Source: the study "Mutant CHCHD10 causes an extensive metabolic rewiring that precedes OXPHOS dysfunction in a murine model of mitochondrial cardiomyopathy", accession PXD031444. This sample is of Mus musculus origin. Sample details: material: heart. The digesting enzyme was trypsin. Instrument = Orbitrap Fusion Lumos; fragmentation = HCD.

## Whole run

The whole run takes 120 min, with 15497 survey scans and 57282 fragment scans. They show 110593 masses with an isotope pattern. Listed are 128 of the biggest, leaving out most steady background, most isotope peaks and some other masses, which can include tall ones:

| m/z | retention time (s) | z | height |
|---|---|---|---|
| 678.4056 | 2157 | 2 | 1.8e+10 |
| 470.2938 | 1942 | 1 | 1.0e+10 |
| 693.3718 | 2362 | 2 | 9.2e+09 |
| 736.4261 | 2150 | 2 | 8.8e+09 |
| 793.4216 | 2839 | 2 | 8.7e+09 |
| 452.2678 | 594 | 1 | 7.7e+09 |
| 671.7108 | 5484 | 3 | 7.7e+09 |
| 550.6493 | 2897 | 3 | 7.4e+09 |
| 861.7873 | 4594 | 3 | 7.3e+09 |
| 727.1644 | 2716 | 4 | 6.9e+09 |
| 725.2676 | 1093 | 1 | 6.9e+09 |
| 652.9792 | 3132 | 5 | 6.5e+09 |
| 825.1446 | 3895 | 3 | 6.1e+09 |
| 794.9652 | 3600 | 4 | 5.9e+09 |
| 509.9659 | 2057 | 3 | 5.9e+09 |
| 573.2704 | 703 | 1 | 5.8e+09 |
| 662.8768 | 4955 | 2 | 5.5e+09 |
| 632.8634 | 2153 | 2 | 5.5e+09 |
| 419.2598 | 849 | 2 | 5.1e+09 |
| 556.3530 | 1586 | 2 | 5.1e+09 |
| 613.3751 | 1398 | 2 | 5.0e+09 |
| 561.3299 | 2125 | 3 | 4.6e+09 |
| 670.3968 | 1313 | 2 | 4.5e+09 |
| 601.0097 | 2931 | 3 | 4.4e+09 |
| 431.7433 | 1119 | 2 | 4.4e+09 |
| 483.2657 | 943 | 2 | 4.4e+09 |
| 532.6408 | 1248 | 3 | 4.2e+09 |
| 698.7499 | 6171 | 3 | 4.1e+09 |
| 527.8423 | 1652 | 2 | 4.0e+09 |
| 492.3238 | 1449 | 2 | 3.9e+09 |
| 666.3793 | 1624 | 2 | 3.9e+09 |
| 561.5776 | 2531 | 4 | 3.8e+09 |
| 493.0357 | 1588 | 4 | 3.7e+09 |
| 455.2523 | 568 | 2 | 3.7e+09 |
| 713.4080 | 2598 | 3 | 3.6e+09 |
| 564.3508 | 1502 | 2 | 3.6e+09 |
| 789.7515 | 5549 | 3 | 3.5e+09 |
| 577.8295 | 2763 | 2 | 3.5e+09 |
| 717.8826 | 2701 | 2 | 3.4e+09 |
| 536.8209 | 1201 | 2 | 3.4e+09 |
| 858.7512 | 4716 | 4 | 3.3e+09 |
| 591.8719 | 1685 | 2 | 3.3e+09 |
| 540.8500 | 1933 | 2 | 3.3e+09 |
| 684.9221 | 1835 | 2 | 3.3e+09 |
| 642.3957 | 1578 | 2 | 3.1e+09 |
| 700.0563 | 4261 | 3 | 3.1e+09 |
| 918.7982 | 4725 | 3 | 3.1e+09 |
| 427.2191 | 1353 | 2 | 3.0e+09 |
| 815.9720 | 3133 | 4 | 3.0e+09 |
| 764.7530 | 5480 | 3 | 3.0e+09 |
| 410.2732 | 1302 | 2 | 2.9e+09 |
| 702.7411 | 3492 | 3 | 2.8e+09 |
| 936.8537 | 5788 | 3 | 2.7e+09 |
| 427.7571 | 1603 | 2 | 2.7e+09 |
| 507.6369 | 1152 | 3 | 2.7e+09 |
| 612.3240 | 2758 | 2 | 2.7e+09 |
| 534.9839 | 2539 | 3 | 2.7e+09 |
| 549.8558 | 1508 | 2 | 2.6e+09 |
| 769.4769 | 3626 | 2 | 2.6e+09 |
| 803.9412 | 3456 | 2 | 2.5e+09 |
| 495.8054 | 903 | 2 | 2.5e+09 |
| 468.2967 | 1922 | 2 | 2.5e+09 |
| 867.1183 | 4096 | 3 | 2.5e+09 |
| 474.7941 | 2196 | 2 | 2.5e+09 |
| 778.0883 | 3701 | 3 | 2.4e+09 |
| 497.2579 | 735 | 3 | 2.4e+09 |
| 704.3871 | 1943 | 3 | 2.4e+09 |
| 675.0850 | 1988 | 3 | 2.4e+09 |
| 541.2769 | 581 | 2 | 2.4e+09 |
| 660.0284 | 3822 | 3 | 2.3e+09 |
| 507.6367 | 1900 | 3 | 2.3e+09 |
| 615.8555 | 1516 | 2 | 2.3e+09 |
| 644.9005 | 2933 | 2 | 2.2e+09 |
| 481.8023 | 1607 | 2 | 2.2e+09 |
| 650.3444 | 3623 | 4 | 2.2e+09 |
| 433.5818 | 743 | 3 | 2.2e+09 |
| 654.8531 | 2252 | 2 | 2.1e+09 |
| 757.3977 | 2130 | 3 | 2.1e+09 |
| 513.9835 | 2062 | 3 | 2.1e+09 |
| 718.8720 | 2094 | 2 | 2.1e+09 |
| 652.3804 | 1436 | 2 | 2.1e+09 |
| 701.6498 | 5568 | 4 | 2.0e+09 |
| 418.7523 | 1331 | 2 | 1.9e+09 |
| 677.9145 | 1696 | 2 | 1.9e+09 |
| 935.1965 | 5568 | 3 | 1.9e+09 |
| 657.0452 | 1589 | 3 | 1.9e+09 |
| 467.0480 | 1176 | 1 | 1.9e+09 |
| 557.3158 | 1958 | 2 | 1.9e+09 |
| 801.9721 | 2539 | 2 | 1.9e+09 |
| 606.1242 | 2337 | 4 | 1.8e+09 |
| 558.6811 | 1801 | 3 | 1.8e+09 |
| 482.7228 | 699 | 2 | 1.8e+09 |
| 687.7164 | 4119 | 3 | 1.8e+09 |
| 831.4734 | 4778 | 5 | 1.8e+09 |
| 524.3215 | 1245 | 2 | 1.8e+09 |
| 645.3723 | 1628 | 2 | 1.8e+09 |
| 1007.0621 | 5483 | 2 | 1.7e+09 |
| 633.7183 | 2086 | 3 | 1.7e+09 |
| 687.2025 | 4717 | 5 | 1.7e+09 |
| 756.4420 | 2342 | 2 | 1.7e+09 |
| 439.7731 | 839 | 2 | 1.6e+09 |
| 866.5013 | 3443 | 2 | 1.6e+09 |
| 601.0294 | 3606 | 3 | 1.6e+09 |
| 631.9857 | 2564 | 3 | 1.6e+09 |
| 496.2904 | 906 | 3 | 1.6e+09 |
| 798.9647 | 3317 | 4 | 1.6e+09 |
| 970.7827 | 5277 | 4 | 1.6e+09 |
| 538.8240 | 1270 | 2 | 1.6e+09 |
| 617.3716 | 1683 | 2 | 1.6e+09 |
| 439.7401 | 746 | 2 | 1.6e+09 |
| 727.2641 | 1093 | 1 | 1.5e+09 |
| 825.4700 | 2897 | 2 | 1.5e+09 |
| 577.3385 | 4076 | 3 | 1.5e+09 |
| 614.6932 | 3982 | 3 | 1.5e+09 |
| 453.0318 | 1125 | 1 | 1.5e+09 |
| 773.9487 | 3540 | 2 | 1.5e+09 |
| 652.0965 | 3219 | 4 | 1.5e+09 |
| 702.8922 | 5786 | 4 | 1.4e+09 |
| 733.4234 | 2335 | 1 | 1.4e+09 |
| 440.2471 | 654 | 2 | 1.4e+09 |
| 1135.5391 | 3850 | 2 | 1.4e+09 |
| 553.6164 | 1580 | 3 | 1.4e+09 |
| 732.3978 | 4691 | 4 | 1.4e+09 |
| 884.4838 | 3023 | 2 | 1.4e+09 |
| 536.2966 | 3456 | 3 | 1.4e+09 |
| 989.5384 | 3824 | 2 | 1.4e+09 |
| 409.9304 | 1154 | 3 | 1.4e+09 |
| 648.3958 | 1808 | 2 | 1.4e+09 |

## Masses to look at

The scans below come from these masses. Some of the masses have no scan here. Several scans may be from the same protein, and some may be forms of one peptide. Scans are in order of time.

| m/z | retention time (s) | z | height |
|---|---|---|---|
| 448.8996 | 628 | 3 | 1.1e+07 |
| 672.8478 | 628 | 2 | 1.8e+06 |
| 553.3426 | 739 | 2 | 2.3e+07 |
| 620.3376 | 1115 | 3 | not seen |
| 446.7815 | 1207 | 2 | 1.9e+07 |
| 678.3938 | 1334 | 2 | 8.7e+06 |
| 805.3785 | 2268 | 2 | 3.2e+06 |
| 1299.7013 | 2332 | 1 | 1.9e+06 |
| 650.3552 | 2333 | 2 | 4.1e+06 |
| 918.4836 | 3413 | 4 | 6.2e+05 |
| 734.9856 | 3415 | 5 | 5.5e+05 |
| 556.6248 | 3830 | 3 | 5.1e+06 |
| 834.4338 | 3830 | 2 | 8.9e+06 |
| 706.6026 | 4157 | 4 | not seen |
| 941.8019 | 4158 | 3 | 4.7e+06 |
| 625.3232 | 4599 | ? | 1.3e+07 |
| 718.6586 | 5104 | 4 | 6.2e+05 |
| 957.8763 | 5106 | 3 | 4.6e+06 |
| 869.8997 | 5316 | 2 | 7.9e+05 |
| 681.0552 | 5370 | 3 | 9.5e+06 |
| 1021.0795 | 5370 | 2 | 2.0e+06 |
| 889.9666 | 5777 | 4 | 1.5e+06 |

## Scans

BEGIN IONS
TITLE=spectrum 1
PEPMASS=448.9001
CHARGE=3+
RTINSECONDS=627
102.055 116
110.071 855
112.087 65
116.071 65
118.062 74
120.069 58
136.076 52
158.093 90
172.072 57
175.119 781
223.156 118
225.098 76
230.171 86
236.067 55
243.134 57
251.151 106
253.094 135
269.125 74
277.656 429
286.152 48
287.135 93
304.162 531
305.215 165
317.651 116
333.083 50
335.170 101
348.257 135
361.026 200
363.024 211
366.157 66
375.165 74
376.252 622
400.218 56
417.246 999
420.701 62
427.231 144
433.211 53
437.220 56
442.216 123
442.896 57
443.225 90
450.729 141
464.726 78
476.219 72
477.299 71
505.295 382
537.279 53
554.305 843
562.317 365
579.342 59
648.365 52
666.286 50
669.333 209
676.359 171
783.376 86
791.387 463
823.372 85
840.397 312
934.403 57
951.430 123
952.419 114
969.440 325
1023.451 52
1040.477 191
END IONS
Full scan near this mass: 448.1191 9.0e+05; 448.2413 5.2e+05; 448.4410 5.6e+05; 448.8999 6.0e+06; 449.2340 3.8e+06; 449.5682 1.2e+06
Call: [TMTpro]-AEGNDHIER
Confidence: 0.99
Assignments: 175.119 (y1), 304.162 (y2), 417.246 (y3), 554.305 (y4), 277.656 (y4++), 669.333 (y5), 335.170 (y5++), 783.376 (y6), 840.397 (y7), 420.701 (y7++), 969.440 (y8), 376.252 (b1), 505.295 (b2), 562.317 (b3), 676.359 (b4), 791.387 (b5), 464.726 (b6++), 158.093 (y1-NH3), 286.152 (y2-H2O), 287.135 (y2-NH3), 400.218 (y3-NH3), 537.279 (y4-NH3), 823.372 (y7-NH3), 951.430 (y8-H2O), 952.419 (y8-NH3), 476.219 (y8-H2O++), 348.257 (a1), 477.299 (a2), 648.365 (a4), 442.896 (p-H2O+++), 443.225 (p-NH3+++), 172.072 (int GN), 223.156 (int HI-CO), 225.098 (int DH-CO), 243.134 (int IE), 251.151 (int HI), 253.094 (int DH), 102.055 (immonium E), 110.071 (immonium H), 112.087 (immonium R-NH3), 305.215 (cleaved tag)

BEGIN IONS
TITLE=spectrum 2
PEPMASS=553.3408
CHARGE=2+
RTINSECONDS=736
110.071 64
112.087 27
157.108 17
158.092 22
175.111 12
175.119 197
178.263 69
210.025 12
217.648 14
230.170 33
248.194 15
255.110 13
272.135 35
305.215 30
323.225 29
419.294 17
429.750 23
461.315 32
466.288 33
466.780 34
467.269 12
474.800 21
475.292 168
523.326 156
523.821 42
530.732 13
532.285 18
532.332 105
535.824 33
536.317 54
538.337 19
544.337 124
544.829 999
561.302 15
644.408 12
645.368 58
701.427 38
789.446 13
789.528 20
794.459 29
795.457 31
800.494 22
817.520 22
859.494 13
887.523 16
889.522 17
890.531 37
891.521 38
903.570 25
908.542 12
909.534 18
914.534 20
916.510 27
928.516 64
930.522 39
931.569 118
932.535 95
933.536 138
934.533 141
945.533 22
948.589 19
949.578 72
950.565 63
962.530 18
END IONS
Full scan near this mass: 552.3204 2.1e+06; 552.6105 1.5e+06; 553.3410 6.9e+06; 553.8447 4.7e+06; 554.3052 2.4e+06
Call: [TMTpro]-RISGVNR
Confidence: 0.90
Assignments: 175.119 (y1), 532.285 (y5), 645.368 (y6), 461.315 (b1), 817.520 (b5), 931.569 (b6), 466.288 (b6++), 157.108 (y1-H2O), 158.092 (y1-NH3), 272.135 (y2-NH3), 644.408 (b3-NH3), 701.427 (b4-NH3), 800.494 (b5-NH3), 914.534 (b6-NH3), 789.528 (a5), 903.570 (a6), 544.337 (p-H2O++), 544.829 (p-NH3++), 112.087 (immonium R-NH3), 305.215 (cleaved tag)

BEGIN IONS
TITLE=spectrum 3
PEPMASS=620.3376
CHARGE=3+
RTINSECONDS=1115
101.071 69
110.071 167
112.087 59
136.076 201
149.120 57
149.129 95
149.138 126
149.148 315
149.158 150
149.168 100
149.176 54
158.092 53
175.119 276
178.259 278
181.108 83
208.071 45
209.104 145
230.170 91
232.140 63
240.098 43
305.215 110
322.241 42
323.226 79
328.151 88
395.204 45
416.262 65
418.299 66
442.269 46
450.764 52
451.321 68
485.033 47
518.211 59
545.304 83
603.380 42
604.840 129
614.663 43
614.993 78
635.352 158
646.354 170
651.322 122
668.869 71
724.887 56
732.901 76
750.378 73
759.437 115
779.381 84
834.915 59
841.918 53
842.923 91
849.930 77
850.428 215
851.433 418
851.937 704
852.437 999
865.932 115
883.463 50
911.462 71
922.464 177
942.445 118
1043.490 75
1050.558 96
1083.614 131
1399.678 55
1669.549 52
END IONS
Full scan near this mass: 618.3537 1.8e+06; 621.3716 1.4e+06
Call: [TMTpro]-RINQTYQQQYGR
Confidence: 0.90
Assignments: 175.119 (y1), 232.140 (y2), 395.204 (y3), 651.322 (y5), 779.381 (y6), 942.445 (y7), 1043.490 (y8), 604.840 (b7++), 668.869 (b8++), 732.901 (b9++), 158.092 (y1-NH3), 450.764 (b5-NH3++), 614.663 (p-NH3+++), 101.071 (immonium Q), 112.087 (immonium R-NH3), 136.076 (immonium Y), 305.215 (cleaved tag), 614.993 (p-NH3+++ 13C)

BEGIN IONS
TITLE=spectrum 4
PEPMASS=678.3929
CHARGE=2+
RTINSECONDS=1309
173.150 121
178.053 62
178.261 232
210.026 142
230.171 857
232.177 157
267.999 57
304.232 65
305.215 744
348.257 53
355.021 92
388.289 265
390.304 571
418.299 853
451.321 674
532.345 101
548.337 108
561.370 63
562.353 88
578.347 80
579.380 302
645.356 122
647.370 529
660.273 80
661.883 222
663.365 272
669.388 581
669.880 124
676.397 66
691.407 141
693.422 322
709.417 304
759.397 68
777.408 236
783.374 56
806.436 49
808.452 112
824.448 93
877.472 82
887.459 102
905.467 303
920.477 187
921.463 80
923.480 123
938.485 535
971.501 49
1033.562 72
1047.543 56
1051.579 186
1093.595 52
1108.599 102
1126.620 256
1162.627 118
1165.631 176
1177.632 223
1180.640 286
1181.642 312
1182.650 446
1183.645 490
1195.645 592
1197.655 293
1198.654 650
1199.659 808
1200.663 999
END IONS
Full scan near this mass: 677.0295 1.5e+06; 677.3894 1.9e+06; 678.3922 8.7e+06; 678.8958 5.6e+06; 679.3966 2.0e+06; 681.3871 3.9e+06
Call: [TMTpro]-IGGDGNSK[TMTpro]
Confidence: 0.45
Assignments: 451.321 (y1), 709.417 (y4), 824.448 (y5), 938.485 (y7), 418.299 (b1), 532.345 (b3), 647.370 (b4), 905.467 (b7), 691.407 (y4-H2O), 806.436 (y5-H2O), 920.477 (y7-H2O), 921.463 (y7-NH3), 887.459 (b7-H2O), 390.304 (a1), 877.472 (a7), 669.388 (p-H2O++), 669.880 (p-NH3++), 305.215 (cleaved tag)

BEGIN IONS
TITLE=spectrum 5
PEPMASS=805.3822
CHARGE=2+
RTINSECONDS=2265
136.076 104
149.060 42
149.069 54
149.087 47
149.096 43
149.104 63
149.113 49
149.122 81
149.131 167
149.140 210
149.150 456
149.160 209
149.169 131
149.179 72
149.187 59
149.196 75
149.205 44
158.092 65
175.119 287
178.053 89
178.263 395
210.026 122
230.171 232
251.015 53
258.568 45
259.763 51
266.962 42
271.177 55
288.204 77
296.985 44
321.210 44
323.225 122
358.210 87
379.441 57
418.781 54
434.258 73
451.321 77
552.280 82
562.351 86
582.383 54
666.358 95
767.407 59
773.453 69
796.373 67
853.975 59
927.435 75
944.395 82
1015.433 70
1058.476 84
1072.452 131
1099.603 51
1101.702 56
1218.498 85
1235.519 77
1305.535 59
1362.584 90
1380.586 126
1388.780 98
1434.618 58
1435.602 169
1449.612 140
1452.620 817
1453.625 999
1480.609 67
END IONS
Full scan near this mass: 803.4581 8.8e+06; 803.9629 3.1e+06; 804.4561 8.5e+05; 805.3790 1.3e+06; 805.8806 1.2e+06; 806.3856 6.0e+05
Call: [TMTpro]-SC[Carbamidomethyl]MC[Carbamidomethyl]TAGYSLR
Confidence: 0.90
Assignments: 175.119 (y1), 288.204 (y2), 666.358 (y6), 767.407 (y7), 927.435 (y8), 1058.476 (y9), 1218.498 (y10), 552.280 (b2), 944.395 (b5), 1015.433 (b6), 1072.452 (b7), 1235.519 (b8), 158.092 (y1-NH3), 271.177 (y2-NH3), 358.210 (y3-NH3), 796.373 (p-H2O++), 136.076 (immonium Y)

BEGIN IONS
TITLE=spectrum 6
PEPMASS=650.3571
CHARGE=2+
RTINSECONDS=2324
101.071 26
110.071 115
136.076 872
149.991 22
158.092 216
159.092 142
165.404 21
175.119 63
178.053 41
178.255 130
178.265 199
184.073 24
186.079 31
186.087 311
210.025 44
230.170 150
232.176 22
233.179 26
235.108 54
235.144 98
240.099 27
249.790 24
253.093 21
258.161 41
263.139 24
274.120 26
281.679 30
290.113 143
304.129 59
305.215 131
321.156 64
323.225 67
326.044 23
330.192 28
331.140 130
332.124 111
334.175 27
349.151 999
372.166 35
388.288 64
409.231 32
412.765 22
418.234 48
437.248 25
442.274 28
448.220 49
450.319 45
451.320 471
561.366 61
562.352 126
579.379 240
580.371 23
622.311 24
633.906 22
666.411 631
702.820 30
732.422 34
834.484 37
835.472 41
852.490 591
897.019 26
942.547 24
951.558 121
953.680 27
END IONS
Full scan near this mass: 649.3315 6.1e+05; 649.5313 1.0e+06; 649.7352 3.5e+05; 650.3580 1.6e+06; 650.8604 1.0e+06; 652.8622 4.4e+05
Call: NAYVWSQK[TMTpro]
Confidence: 0.99
Assignments: 451.320 (y1), 579.379 (y2), 666.411 (y3), 852.490 (y4), 951.558 (y5), 186.087 (b2), 349.151 (b3), 448.220 (b4), 561.366 (y2-H2O), 562.352 (y2-NH3), 834.484 (y4-H2O), 835.472 (y4-NH3), 418.234 (y4-NH3++), 331.140 (b3-H2O), 332.124 (b3-NH3), 158.092 (a2), 321.156 (a3), 235.108 (int AY), 235.144 (int YV-CO), 263.139 (int YV), 274.120 (int WS), 334.175 (int AYV), 101.071 (immonium Q), 136.076 (immonium Y), 159.092 (immonium W), 305.215 (cleaved tag)

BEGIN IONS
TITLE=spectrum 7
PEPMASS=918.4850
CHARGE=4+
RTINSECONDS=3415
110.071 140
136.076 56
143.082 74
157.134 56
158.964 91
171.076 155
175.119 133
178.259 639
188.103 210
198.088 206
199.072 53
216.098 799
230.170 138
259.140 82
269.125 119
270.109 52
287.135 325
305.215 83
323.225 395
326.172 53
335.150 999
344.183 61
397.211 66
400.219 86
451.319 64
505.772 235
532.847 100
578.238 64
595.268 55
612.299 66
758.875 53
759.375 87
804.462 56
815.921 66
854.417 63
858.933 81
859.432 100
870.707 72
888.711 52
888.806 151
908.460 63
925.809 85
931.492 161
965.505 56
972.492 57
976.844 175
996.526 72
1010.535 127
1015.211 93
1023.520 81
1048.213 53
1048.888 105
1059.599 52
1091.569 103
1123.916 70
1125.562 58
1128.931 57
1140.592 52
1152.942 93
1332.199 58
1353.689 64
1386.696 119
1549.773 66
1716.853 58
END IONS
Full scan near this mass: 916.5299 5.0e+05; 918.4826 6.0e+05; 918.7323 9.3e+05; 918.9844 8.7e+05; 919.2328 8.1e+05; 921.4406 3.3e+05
Call: [TMTpro]-NTALETLHQNSITQVSIYEVDK[TMTpro]QDC[Carbamidomethyl]R
Confidence: 0.90
Assignments: 175.119 (y1), 335.150 (y2), 578.238 (y4), 1010.535 (y5), 505.772 (y5++), 1125.562 (y6), 1353.689 (y8), 758.875 (y9++), 1716.853 (y11), 858.933 (y11++), 908.460 (y12++), 972.492 (y13++), 326.172 (int LET-H2O), 344.183 (int LET), 110.071 (immonium H), 136.076 (immonium Y), 305.215 (cleaved tag), 759.375 (y9++ 13C), 859.432 (y11++ 13C)

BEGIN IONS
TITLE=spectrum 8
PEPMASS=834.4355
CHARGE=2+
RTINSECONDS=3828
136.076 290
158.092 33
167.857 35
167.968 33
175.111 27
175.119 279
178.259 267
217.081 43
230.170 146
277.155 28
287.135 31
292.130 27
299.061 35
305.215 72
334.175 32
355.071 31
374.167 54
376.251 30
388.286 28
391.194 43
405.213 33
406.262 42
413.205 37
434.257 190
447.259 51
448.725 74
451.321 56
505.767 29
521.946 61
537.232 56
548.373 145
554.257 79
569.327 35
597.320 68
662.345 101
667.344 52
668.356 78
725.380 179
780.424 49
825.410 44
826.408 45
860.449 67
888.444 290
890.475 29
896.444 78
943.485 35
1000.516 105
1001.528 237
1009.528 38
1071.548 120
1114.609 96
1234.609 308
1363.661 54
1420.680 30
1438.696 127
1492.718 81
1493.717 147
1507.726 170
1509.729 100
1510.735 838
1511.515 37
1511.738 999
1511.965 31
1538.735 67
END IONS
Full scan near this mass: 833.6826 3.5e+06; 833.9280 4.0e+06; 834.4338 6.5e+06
Call: [TMTpro]-EYAGYLLYSER
Confidence: 0.99
Assignments: 175.119 (y1), 391.194 (y3), 554.257 (y4), 667.344 (y5), 334.175 (y5++), 780.424 (y6), 943.485 (y7), 1000.516 (y8), 1071.548 (y9), 1234.609 (y10), 434.257 (b1), 597.320 (b2), 668.356 (b3), 725.380 (b4), 888.444 (b5), 1001.528 (b6), 1114.609 (b7), 158.092 (y1-NH3), 287.135 (y2-NH3), 374.167 (y3-NH3), 537.232 (y4-NH3), 406.262 (a1), 569.327 (a2), 860.449 (a5), 292.130 (int YAG), 405.213 (int AGYL), 447.259 (int GYLL), 136.076 (immonium Y), 305.215 (cleaved tag)
Likely co-fragmented peptide: [TMTpro]-DGGQYALVAAC[Carbamidomethyl]AAGGQGHAM[Oxidation]IVEAYPK[TMTpro] (4+, m/z 833.18): 451.321 (y1), 548.373 (y2), 662.345 (b4), 825.410 (b5), 896.444 (b6), 1009.528 (b7)

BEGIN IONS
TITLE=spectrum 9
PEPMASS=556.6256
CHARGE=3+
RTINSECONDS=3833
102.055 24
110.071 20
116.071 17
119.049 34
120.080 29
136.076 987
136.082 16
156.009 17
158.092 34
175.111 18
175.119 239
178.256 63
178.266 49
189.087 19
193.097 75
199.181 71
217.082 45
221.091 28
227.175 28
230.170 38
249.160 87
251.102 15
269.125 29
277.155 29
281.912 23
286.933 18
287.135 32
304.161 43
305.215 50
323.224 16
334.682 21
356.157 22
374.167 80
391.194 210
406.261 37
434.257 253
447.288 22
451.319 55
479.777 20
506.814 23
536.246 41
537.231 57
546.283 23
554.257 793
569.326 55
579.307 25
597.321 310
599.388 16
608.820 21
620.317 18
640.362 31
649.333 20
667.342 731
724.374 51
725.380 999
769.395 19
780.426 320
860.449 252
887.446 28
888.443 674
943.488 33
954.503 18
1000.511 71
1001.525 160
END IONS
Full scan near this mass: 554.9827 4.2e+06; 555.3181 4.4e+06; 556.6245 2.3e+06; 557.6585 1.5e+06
The same neutral mass as scan 8, at another charge and at about the same time. Shared peaks include that scan's b6, y1, y3, y4, y5, y6, y7 and y8.
Call: [TMTpro]-EYAGYLLYSER
Confidence: 0.99
Assignments: 175.119 (y1), 304.161 (y2), 391.194 (y3), 554.257 (y4), 667.342 (y5), 780.426 (y6), 943.488 (y7), 1000.511 (y8), 434.257 (b1), 597.321 (b2), 725.380 (b4), 888.443 (b5), 1001.525 (b6), 158.092 (y1-NH3), 287.135 (y2-NH3), 374.167 (y3-NH3), 536.246 (y4-H2O), 537.231 (y4-NH3), 649.333 (y5-H2O), 579.307 (b2-H2O), 406.261 (a1), 569.326 (a2), 640.362 (a3), 860.449 (a5), 189.087 (int SE-CO), 193.097 (int GY-CO), 199.181 (int LL-CO), 217.082 (int SE), 221.091 (int GY), 227.175 (int LL), 249.160 (int YL-CO), 251.102 (int YS), 277.155 (int YL), 102.055 (immonium E), 136.076 (immonium Y), 305.215 (cleaved tag)

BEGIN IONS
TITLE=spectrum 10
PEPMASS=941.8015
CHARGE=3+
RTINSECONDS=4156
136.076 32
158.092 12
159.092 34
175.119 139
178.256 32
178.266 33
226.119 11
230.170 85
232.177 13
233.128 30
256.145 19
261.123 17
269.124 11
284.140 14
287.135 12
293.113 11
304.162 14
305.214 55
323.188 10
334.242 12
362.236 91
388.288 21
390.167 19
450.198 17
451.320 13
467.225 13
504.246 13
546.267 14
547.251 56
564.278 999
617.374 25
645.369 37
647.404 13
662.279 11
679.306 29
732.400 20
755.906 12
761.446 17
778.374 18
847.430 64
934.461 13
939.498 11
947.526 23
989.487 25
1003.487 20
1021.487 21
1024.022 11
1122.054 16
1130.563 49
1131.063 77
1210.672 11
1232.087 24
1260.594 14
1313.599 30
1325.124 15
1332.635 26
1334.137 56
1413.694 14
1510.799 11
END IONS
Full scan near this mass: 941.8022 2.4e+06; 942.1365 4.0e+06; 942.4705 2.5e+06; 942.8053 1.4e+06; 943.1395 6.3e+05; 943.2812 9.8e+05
Call: [TMTpro]-GPWSDSSYEWNK[TMTpro]VDPYER
Confidence: 0.99
Assignments: 175.119 (y1), 304.162 (y2), 467.225 (y3), 564.278 (y4), 679.306 (y5), 778.374 (y6), 1210.672 (y7), 1510.799 (y9), 755.906 (y9++), 362.236 (b1), 645.369 (b3), 732.400 (b4), 847.430 (b5), 934.461 (b6), 1021.487 (b7), 1313.599 (b9), 1130.563 (b14++), 158.092 (y1-NH3), 287.135 (y2-NH3), 450.198 (y3-NH3), 546.267 (y4-H2O), 547.251 (y4-NH3), 662.279 (y5-NH3), 1003.487 (b7-H2O), 1122.054 (b14-NH3++), 334.242 (a1), 617.374 (a3), 233.128 (int PY-CO), 256.145 (int PW-CO), 261.123 (int PY), 284.140 (int PW), 293.113 (int YE), 390.167 (int PYE), 647.404 (int K[TMTpro]VD), 761.446 (int NK[TMTpro]VD), 136.076 (immonium Y), 159.092 (immonium W), 305.214 (cleaved tag), 1131.063 (b14++ 13C)

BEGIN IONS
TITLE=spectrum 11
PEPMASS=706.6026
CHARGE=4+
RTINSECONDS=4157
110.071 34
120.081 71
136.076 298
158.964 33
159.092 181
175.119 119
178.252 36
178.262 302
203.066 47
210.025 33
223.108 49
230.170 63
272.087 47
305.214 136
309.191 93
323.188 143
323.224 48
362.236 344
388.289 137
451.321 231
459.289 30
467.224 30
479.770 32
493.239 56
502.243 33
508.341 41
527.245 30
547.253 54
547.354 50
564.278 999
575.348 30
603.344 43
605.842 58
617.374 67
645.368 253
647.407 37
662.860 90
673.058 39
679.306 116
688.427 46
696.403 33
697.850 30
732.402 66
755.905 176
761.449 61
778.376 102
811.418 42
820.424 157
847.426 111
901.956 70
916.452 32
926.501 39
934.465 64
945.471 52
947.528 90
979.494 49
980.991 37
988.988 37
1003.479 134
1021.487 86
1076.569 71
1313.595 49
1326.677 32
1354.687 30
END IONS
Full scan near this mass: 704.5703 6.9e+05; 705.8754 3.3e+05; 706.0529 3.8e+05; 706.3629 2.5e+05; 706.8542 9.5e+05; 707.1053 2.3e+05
Same neutral mass as scan 10, in a different charge state and at about the same time. Shared peaks include scan 10's b7, b9, y1, y3, y4, y5, y6 and y9++.
Call: [TMTpro]-GPWSDSSYEWNK[TMTpro]VDPYER
Confidence: 0.99
Assignments: 175.119 (y1), 467.224 (y3), 564.278 (y4), 679.306 (y5), 778.376 (y6), 605.842 (y7++), 662.860 (y8++), 755.905 (y9++), 820.424 (y10++), 901.956 (y11++), 945.471 (y12++), 988.988 (y13++), 362.236 (b1), 459.289 (b2), 645.368 (b3), 732.402 (b4), 847.426 (b5), 934.465 (b6), 1021.487 (b7), 1313.595 (b9), 547.253 (y4-NH3), 811.418 (y10-H2O++), 916.452 (b6-H2O), 1003.479 (b7-H2O), 617.374 (a3), 203.066 (int SD), 547.354 (int NK[TMTpro]), 647.407 (int K[TMTpro]VD), 761.449 (int NK[TMTpro]VD), 136.076 (immonium Y), 159.092 (immonium W), 305.214 (cleaved tag)

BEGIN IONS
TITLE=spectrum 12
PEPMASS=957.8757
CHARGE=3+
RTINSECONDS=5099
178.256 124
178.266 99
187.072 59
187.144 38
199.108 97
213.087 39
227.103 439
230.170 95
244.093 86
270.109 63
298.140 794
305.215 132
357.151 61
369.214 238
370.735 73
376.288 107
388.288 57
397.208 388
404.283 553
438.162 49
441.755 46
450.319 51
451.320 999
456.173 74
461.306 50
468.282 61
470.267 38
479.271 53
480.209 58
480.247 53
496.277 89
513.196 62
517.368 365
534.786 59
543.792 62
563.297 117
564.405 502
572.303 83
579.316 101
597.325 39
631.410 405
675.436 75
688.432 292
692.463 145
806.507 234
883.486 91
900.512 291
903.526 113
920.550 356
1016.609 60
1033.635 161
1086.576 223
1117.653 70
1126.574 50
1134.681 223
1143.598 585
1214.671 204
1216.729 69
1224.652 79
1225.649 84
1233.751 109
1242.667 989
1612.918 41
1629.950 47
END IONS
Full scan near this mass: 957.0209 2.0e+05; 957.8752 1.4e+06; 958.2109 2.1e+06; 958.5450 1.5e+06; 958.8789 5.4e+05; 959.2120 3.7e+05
Call: [TMTpro]-VLNGPDGEGVPEAVVTLNNQIK[TMTpro]
Confidence: 0.99
Assignments: 451.320 (y1), 564.405 (y2), 692.463 (y3), 806.507 (y4), 920.550 (y5), 1033.635 (y6), 1134.681 (y7), 1233.751 (y8), 1629.950 (y12), 404.283 (b1), 517.368 (b2), 631.410 (b3), 688.432 (b4), 900.512 (b6), 1086.576 (b8), 1143.598 (b9), 1242.667 (b10), 675.436 (y3-NH3), 903.526 (y5-NH3), 1016.609 (y6-NH3), 1117.653 (y7-NH3), 1216.729 (y8-NH3), 1612.918 (y12-NH3), 883.486 (b6-NH3), 1126.574 (b9-NH3), 1224.652 (b10-H2O), 1225.649 (b10-NH3), 376.288 (a1), 1214.671 (a10), 187.072 (int GE), 199.108 (int PE-CO), 213.087 (int PD), 227.103 (int PE), 244.093 (int GEG), 270.109 (int GPD), 298.140 (int PEA), 357.151 (int NNQ), 397.208 (int VPEA), 456.173 (int PDGEG), 496.277 (int PEAVV), 597.325 (int PEAVVT), 305.215 (cleaved tag)

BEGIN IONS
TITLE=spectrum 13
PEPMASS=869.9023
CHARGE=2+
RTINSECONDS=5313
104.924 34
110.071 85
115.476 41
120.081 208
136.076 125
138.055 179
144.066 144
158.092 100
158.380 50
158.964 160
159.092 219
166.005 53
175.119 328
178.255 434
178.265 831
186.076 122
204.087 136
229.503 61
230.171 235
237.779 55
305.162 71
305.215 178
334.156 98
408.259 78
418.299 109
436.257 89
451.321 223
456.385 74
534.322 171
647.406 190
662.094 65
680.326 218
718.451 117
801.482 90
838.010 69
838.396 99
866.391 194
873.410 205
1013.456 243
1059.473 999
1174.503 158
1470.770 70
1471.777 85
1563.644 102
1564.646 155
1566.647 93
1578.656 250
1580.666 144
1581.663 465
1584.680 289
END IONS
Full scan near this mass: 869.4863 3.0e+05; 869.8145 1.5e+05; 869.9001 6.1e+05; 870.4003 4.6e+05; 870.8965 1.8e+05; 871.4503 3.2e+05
Call: [TMTpro]-MEDGEFWMSFR
Confidence: 0.85
Assignments: 175.119 (y1), 873.410 (y6), 1059.473 (y8), 1174.503 (y9), 436.257 (b1), 680.326 (b3), 866.391 (b5), 1013.456 (b6), 158.092 (y1-NH3), 305.162 (y2-NH3), 408.259 (a1), 838.396 (a5), 120.081 (immonium F), 159.092 (immonium W), 305.215 (cleaved tag)

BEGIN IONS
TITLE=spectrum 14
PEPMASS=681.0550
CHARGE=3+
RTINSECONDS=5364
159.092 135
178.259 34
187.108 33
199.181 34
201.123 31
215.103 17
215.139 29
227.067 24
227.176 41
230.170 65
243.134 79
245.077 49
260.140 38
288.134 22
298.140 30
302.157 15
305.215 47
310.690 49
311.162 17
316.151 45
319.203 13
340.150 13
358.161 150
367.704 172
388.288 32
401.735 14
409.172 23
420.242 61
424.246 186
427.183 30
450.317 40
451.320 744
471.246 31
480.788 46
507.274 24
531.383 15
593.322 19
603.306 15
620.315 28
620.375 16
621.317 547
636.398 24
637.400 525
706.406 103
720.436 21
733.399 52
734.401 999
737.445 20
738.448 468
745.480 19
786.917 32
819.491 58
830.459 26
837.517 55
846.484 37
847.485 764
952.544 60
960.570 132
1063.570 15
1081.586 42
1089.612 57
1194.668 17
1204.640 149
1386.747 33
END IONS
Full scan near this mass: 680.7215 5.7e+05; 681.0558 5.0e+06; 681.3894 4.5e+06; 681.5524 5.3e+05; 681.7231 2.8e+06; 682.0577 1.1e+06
Call: [TMTpro]-DSNLLLEDVTWK[TMTpro]
Confidence: 0.99
Assignments: 451.320 (y1), 637.400 (y2), 319.203 (y2++), 738.448 (y3), 837.517 (y4), 952.544 (y5), 1081.586 (y6), 1194.668 (y7), 420.242 (b1), 507.274 (b2), 621.317 (b3), 734.401 (b4), 847.485 (b5), 960.570 (b6), 1089.612 (b7), 1204.640 (b8), 620.375 (y2-NH3), 310.690 (y2-NH3++), 720.436 (y3-H2O), 1063.570 (y6-H2O), 603.306 (b3-H2O), 830.459 (b5-NH3), 1386.747 (b10-H2O), 593.322 (a3), 706.406 (a4), 819.491 (a5), 187.108 (int DV-CO), 199.181 (int LL-CO), 201.123 (int VT), 215.103 (int DV), 215.139 (int LE-CO), 227.067 (int ED-H2O), 227.176 (int LL), 243.134 (int LE), 245.077 (int ED), 260.140 (int TW-CO), 288.134 (int TW), 298.140 (int DVT-H2O), 316.151 (int DVT), 340.150 (int LED-H2O), 358.161 (int LED), 471.246 (int LLED), 159.092 (immonium W), 305.215 (cleaved tag)

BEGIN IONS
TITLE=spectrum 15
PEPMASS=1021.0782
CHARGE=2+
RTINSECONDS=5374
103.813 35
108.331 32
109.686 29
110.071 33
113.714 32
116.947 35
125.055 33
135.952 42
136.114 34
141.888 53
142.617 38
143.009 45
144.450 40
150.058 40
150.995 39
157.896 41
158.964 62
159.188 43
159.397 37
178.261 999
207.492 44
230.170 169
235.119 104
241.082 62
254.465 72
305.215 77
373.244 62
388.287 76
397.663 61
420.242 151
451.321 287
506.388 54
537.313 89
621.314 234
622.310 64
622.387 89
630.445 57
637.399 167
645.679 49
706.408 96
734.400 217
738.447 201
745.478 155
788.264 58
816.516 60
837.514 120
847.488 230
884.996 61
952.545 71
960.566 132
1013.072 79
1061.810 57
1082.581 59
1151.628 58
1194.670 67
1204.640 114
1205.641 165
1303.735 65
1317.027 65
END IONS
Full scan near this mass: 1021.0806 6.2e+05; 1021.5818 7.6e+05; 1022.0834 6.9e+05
The same neutral mass as scan 14, at another charge and at about the same time. Recurring here: that scan's b6, b8, y1, y2, y3, y4, y5 and y7.
Call: [TMTpro]-DSNLLLEDVTWK[TMTpro]
Confidence: 0.99
Assignments: 451.321 (y1), 637.399 (y2), 738.447 (y3), 837.514 (y4), 952.545 (y5), 1194.670 (y7), 420.242 (b1), 621.314 (b3), 734.400 (b4), 847.488 (b5), 960.566 (b6), 1204.640 (b8), 706.408 (a4), 305.215 (cleaved tag), 1205.641 (b8 13C)

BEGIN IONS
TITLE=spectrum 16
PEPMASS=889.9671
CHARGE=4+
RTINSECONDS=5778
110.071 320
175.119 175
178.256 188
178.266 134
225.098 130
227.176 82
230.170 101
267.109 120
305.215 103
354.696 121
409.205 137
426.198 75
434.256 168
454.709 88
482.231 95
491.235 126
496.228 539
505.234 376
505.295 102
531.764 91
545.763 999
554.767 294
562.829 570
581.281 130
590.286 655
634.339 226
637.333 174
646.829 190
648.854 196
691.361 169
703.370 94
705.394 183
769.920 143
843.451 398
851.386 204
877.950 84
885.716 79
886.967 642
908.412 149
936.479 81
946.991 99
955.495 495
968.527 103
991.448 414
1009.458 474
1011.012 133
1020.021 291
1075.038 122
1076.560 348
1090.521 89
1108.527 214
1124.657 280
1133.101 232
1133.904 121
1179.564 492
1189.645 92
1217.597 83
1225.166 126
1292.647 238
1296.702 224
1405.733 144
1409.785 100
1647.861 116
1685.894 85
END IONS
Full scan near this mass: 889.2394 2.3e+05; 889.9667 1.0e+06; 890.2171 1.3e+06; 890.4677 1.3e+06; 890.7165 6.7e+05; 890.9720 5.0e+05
Call: [TMTpro]-EAEGC[Carbamidomethyl]GTVALLLEHSFELGDGANFQK[TMTpro]R
Confidence: 0.99
Assignments: 175.119 (y1), 1124.657 (y7), 562.829 (y7++), 1296.702 (y9), 648.854 (y9++), 1409.785 (y10), 705.394 (y10++), 769.920 (y11++), 1685.894 (y12), 843.451 (y12++), 886.967 (y13++), 955.495 (y14++), 637.333 (y14+++), 1020.021 (y15++), 1076.560 (y16++), 1133.101 (y17++), 1189.645 (y18++), 1225.166 (y19++), 434.256 (b1), 505.295 (b2), 634.339 (b3), 691.361 (b4), 851.386 (b5), 908.412 (b6), 1009.458 (b7), 1108.527 (b8), 1179.564 (b9), 1292.647 (b10), 1405.733 (b11), 1647.861 (b13), 936.479 (b15++), 946.991 (y14-NH3++), 1011.012 (y15-H2O++), 991.448 (b7-H2O), 1090.521 (b8-H2O), 885.716 (p-NH3++++), 225.098 (int HS), 227.176 (int LL), 267.109 (int EH), 110.071 (immonium H), 305.215 (cleaved tag)

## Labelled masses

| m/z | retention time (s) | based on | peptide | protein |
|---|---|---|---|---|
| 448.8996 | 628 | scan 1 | [TMTpro]-AEGNDHIER | Nomo1 |
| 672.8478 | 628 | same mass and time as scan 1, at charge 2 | [TMTpro]-AEGNDHIER | Nomo1 |
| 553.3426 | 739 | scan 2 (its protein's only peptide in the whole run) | [TMTpro]-RISGVNR | Ndufa1 (rests on one peptide) |
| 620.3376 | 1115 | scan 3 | [TMTpro]-RINQTYQQQYGR | Anxa4 |
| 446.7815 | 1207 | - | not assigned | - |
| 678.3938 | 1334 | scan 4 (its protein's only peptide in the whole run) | [TMTpro]-IGGDGNSK[TMTpro] (only a guess) | Trim33, if the peptide is right (rests on one peptide) |
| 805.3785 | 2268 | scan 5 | [TMTpro]-SC[Carbamidomethyl]MC[Carbamidomethyl]TAGYSLR | Lrp1 |
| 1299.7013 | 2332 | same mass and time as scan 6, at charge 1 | NAYVWSQK[TMTpro] | Arpc1a |
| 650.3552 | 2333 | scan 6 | NAYVWSQK[TMTpro] | Arpc1a |
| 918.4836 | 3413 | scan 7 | [TMTpro]-NTALETLHQNSITQVSIYEVDK[TMTpro]QDC[Carbamidomethyl]R | Arpc1a |
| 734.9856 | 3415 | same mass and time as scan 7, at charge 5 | [TMTpro]-NTALETLHQNSITQVSIYEVDK[TMTpro]QDC[Carbamidomethyl]R | Arpc1a |
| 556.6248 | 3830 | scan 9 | [TMTpro]-EYAGYLLYSER | Lrp1 |
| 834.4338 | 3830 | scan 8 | [TMTpro]-EYAGYLLYSER | Lrp1 |
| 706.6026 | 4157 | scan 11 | [TMTpro]-GPWSDSSYEWNK[TMTpro]VDPYER | Capn1 |
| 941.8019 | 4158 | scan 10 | [TMTpro]-GPWSDSSYEWNK[TMTpro]VDPYER | Capn1 |
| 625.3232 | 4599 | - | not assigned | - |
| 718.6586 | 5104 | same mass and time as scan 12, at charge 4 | [TMTpro]-VLNGPDGEGVPEAVVTLNNQIK[TMTpro] | Nomo1 |
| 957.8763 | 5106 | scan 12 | [TMTpro]-VLNGPDGEGVPEAVVTLNNQIK[TMTpro] | Nomo1 |
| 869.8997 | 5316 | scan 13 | [TMTpro]-MEDGEFWMSFR | Capn1 |
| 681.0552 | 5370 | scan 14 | [TMTpro]-DSNLLLEDVTWK[TMTpro] | Pdpr |
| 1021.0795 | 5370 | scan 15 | [TMTpro]-DSNLLLEDVTWK[TMTpro] | Pdpr |
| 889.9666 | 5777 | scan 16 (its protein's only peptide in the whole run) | [TMTpro]-EAEGC[Carbamidomethyl]GTVALLLEHSFELGDGANFQK[TMTpro]R | Emc10 (rests on one peptide) |

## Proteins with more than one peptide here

- Scans 1 and 12: 2 peptides of BOS complex subunit NOMO1 (Nomo1, Q6GQT9). These scans cover residues 327-348 and 1012-1020 of its 1214 residues.
- Scans 5, 8 and 9: 2 peptides of Prolow-density lipoprotein receptor-related protein 1 (Lrp1, Q91ZX7). These scans cover residues 1871-1881 and 2197-2207 of its 4545 residues.
- Scans 6 and 7: 2 peptides of Actin-related protein 2/3 complex subunit 1A (Arpc1a, Q9R0Q6). These scans cover residues 75-82 and 316-341 of its 370 residues.
- Scans 10, 11 and 13: 2 peptides of Calpain-1 catalytic subunit (Capn1, O35350). These scans cover residues 305-322 and 329-339 of its 713 residues.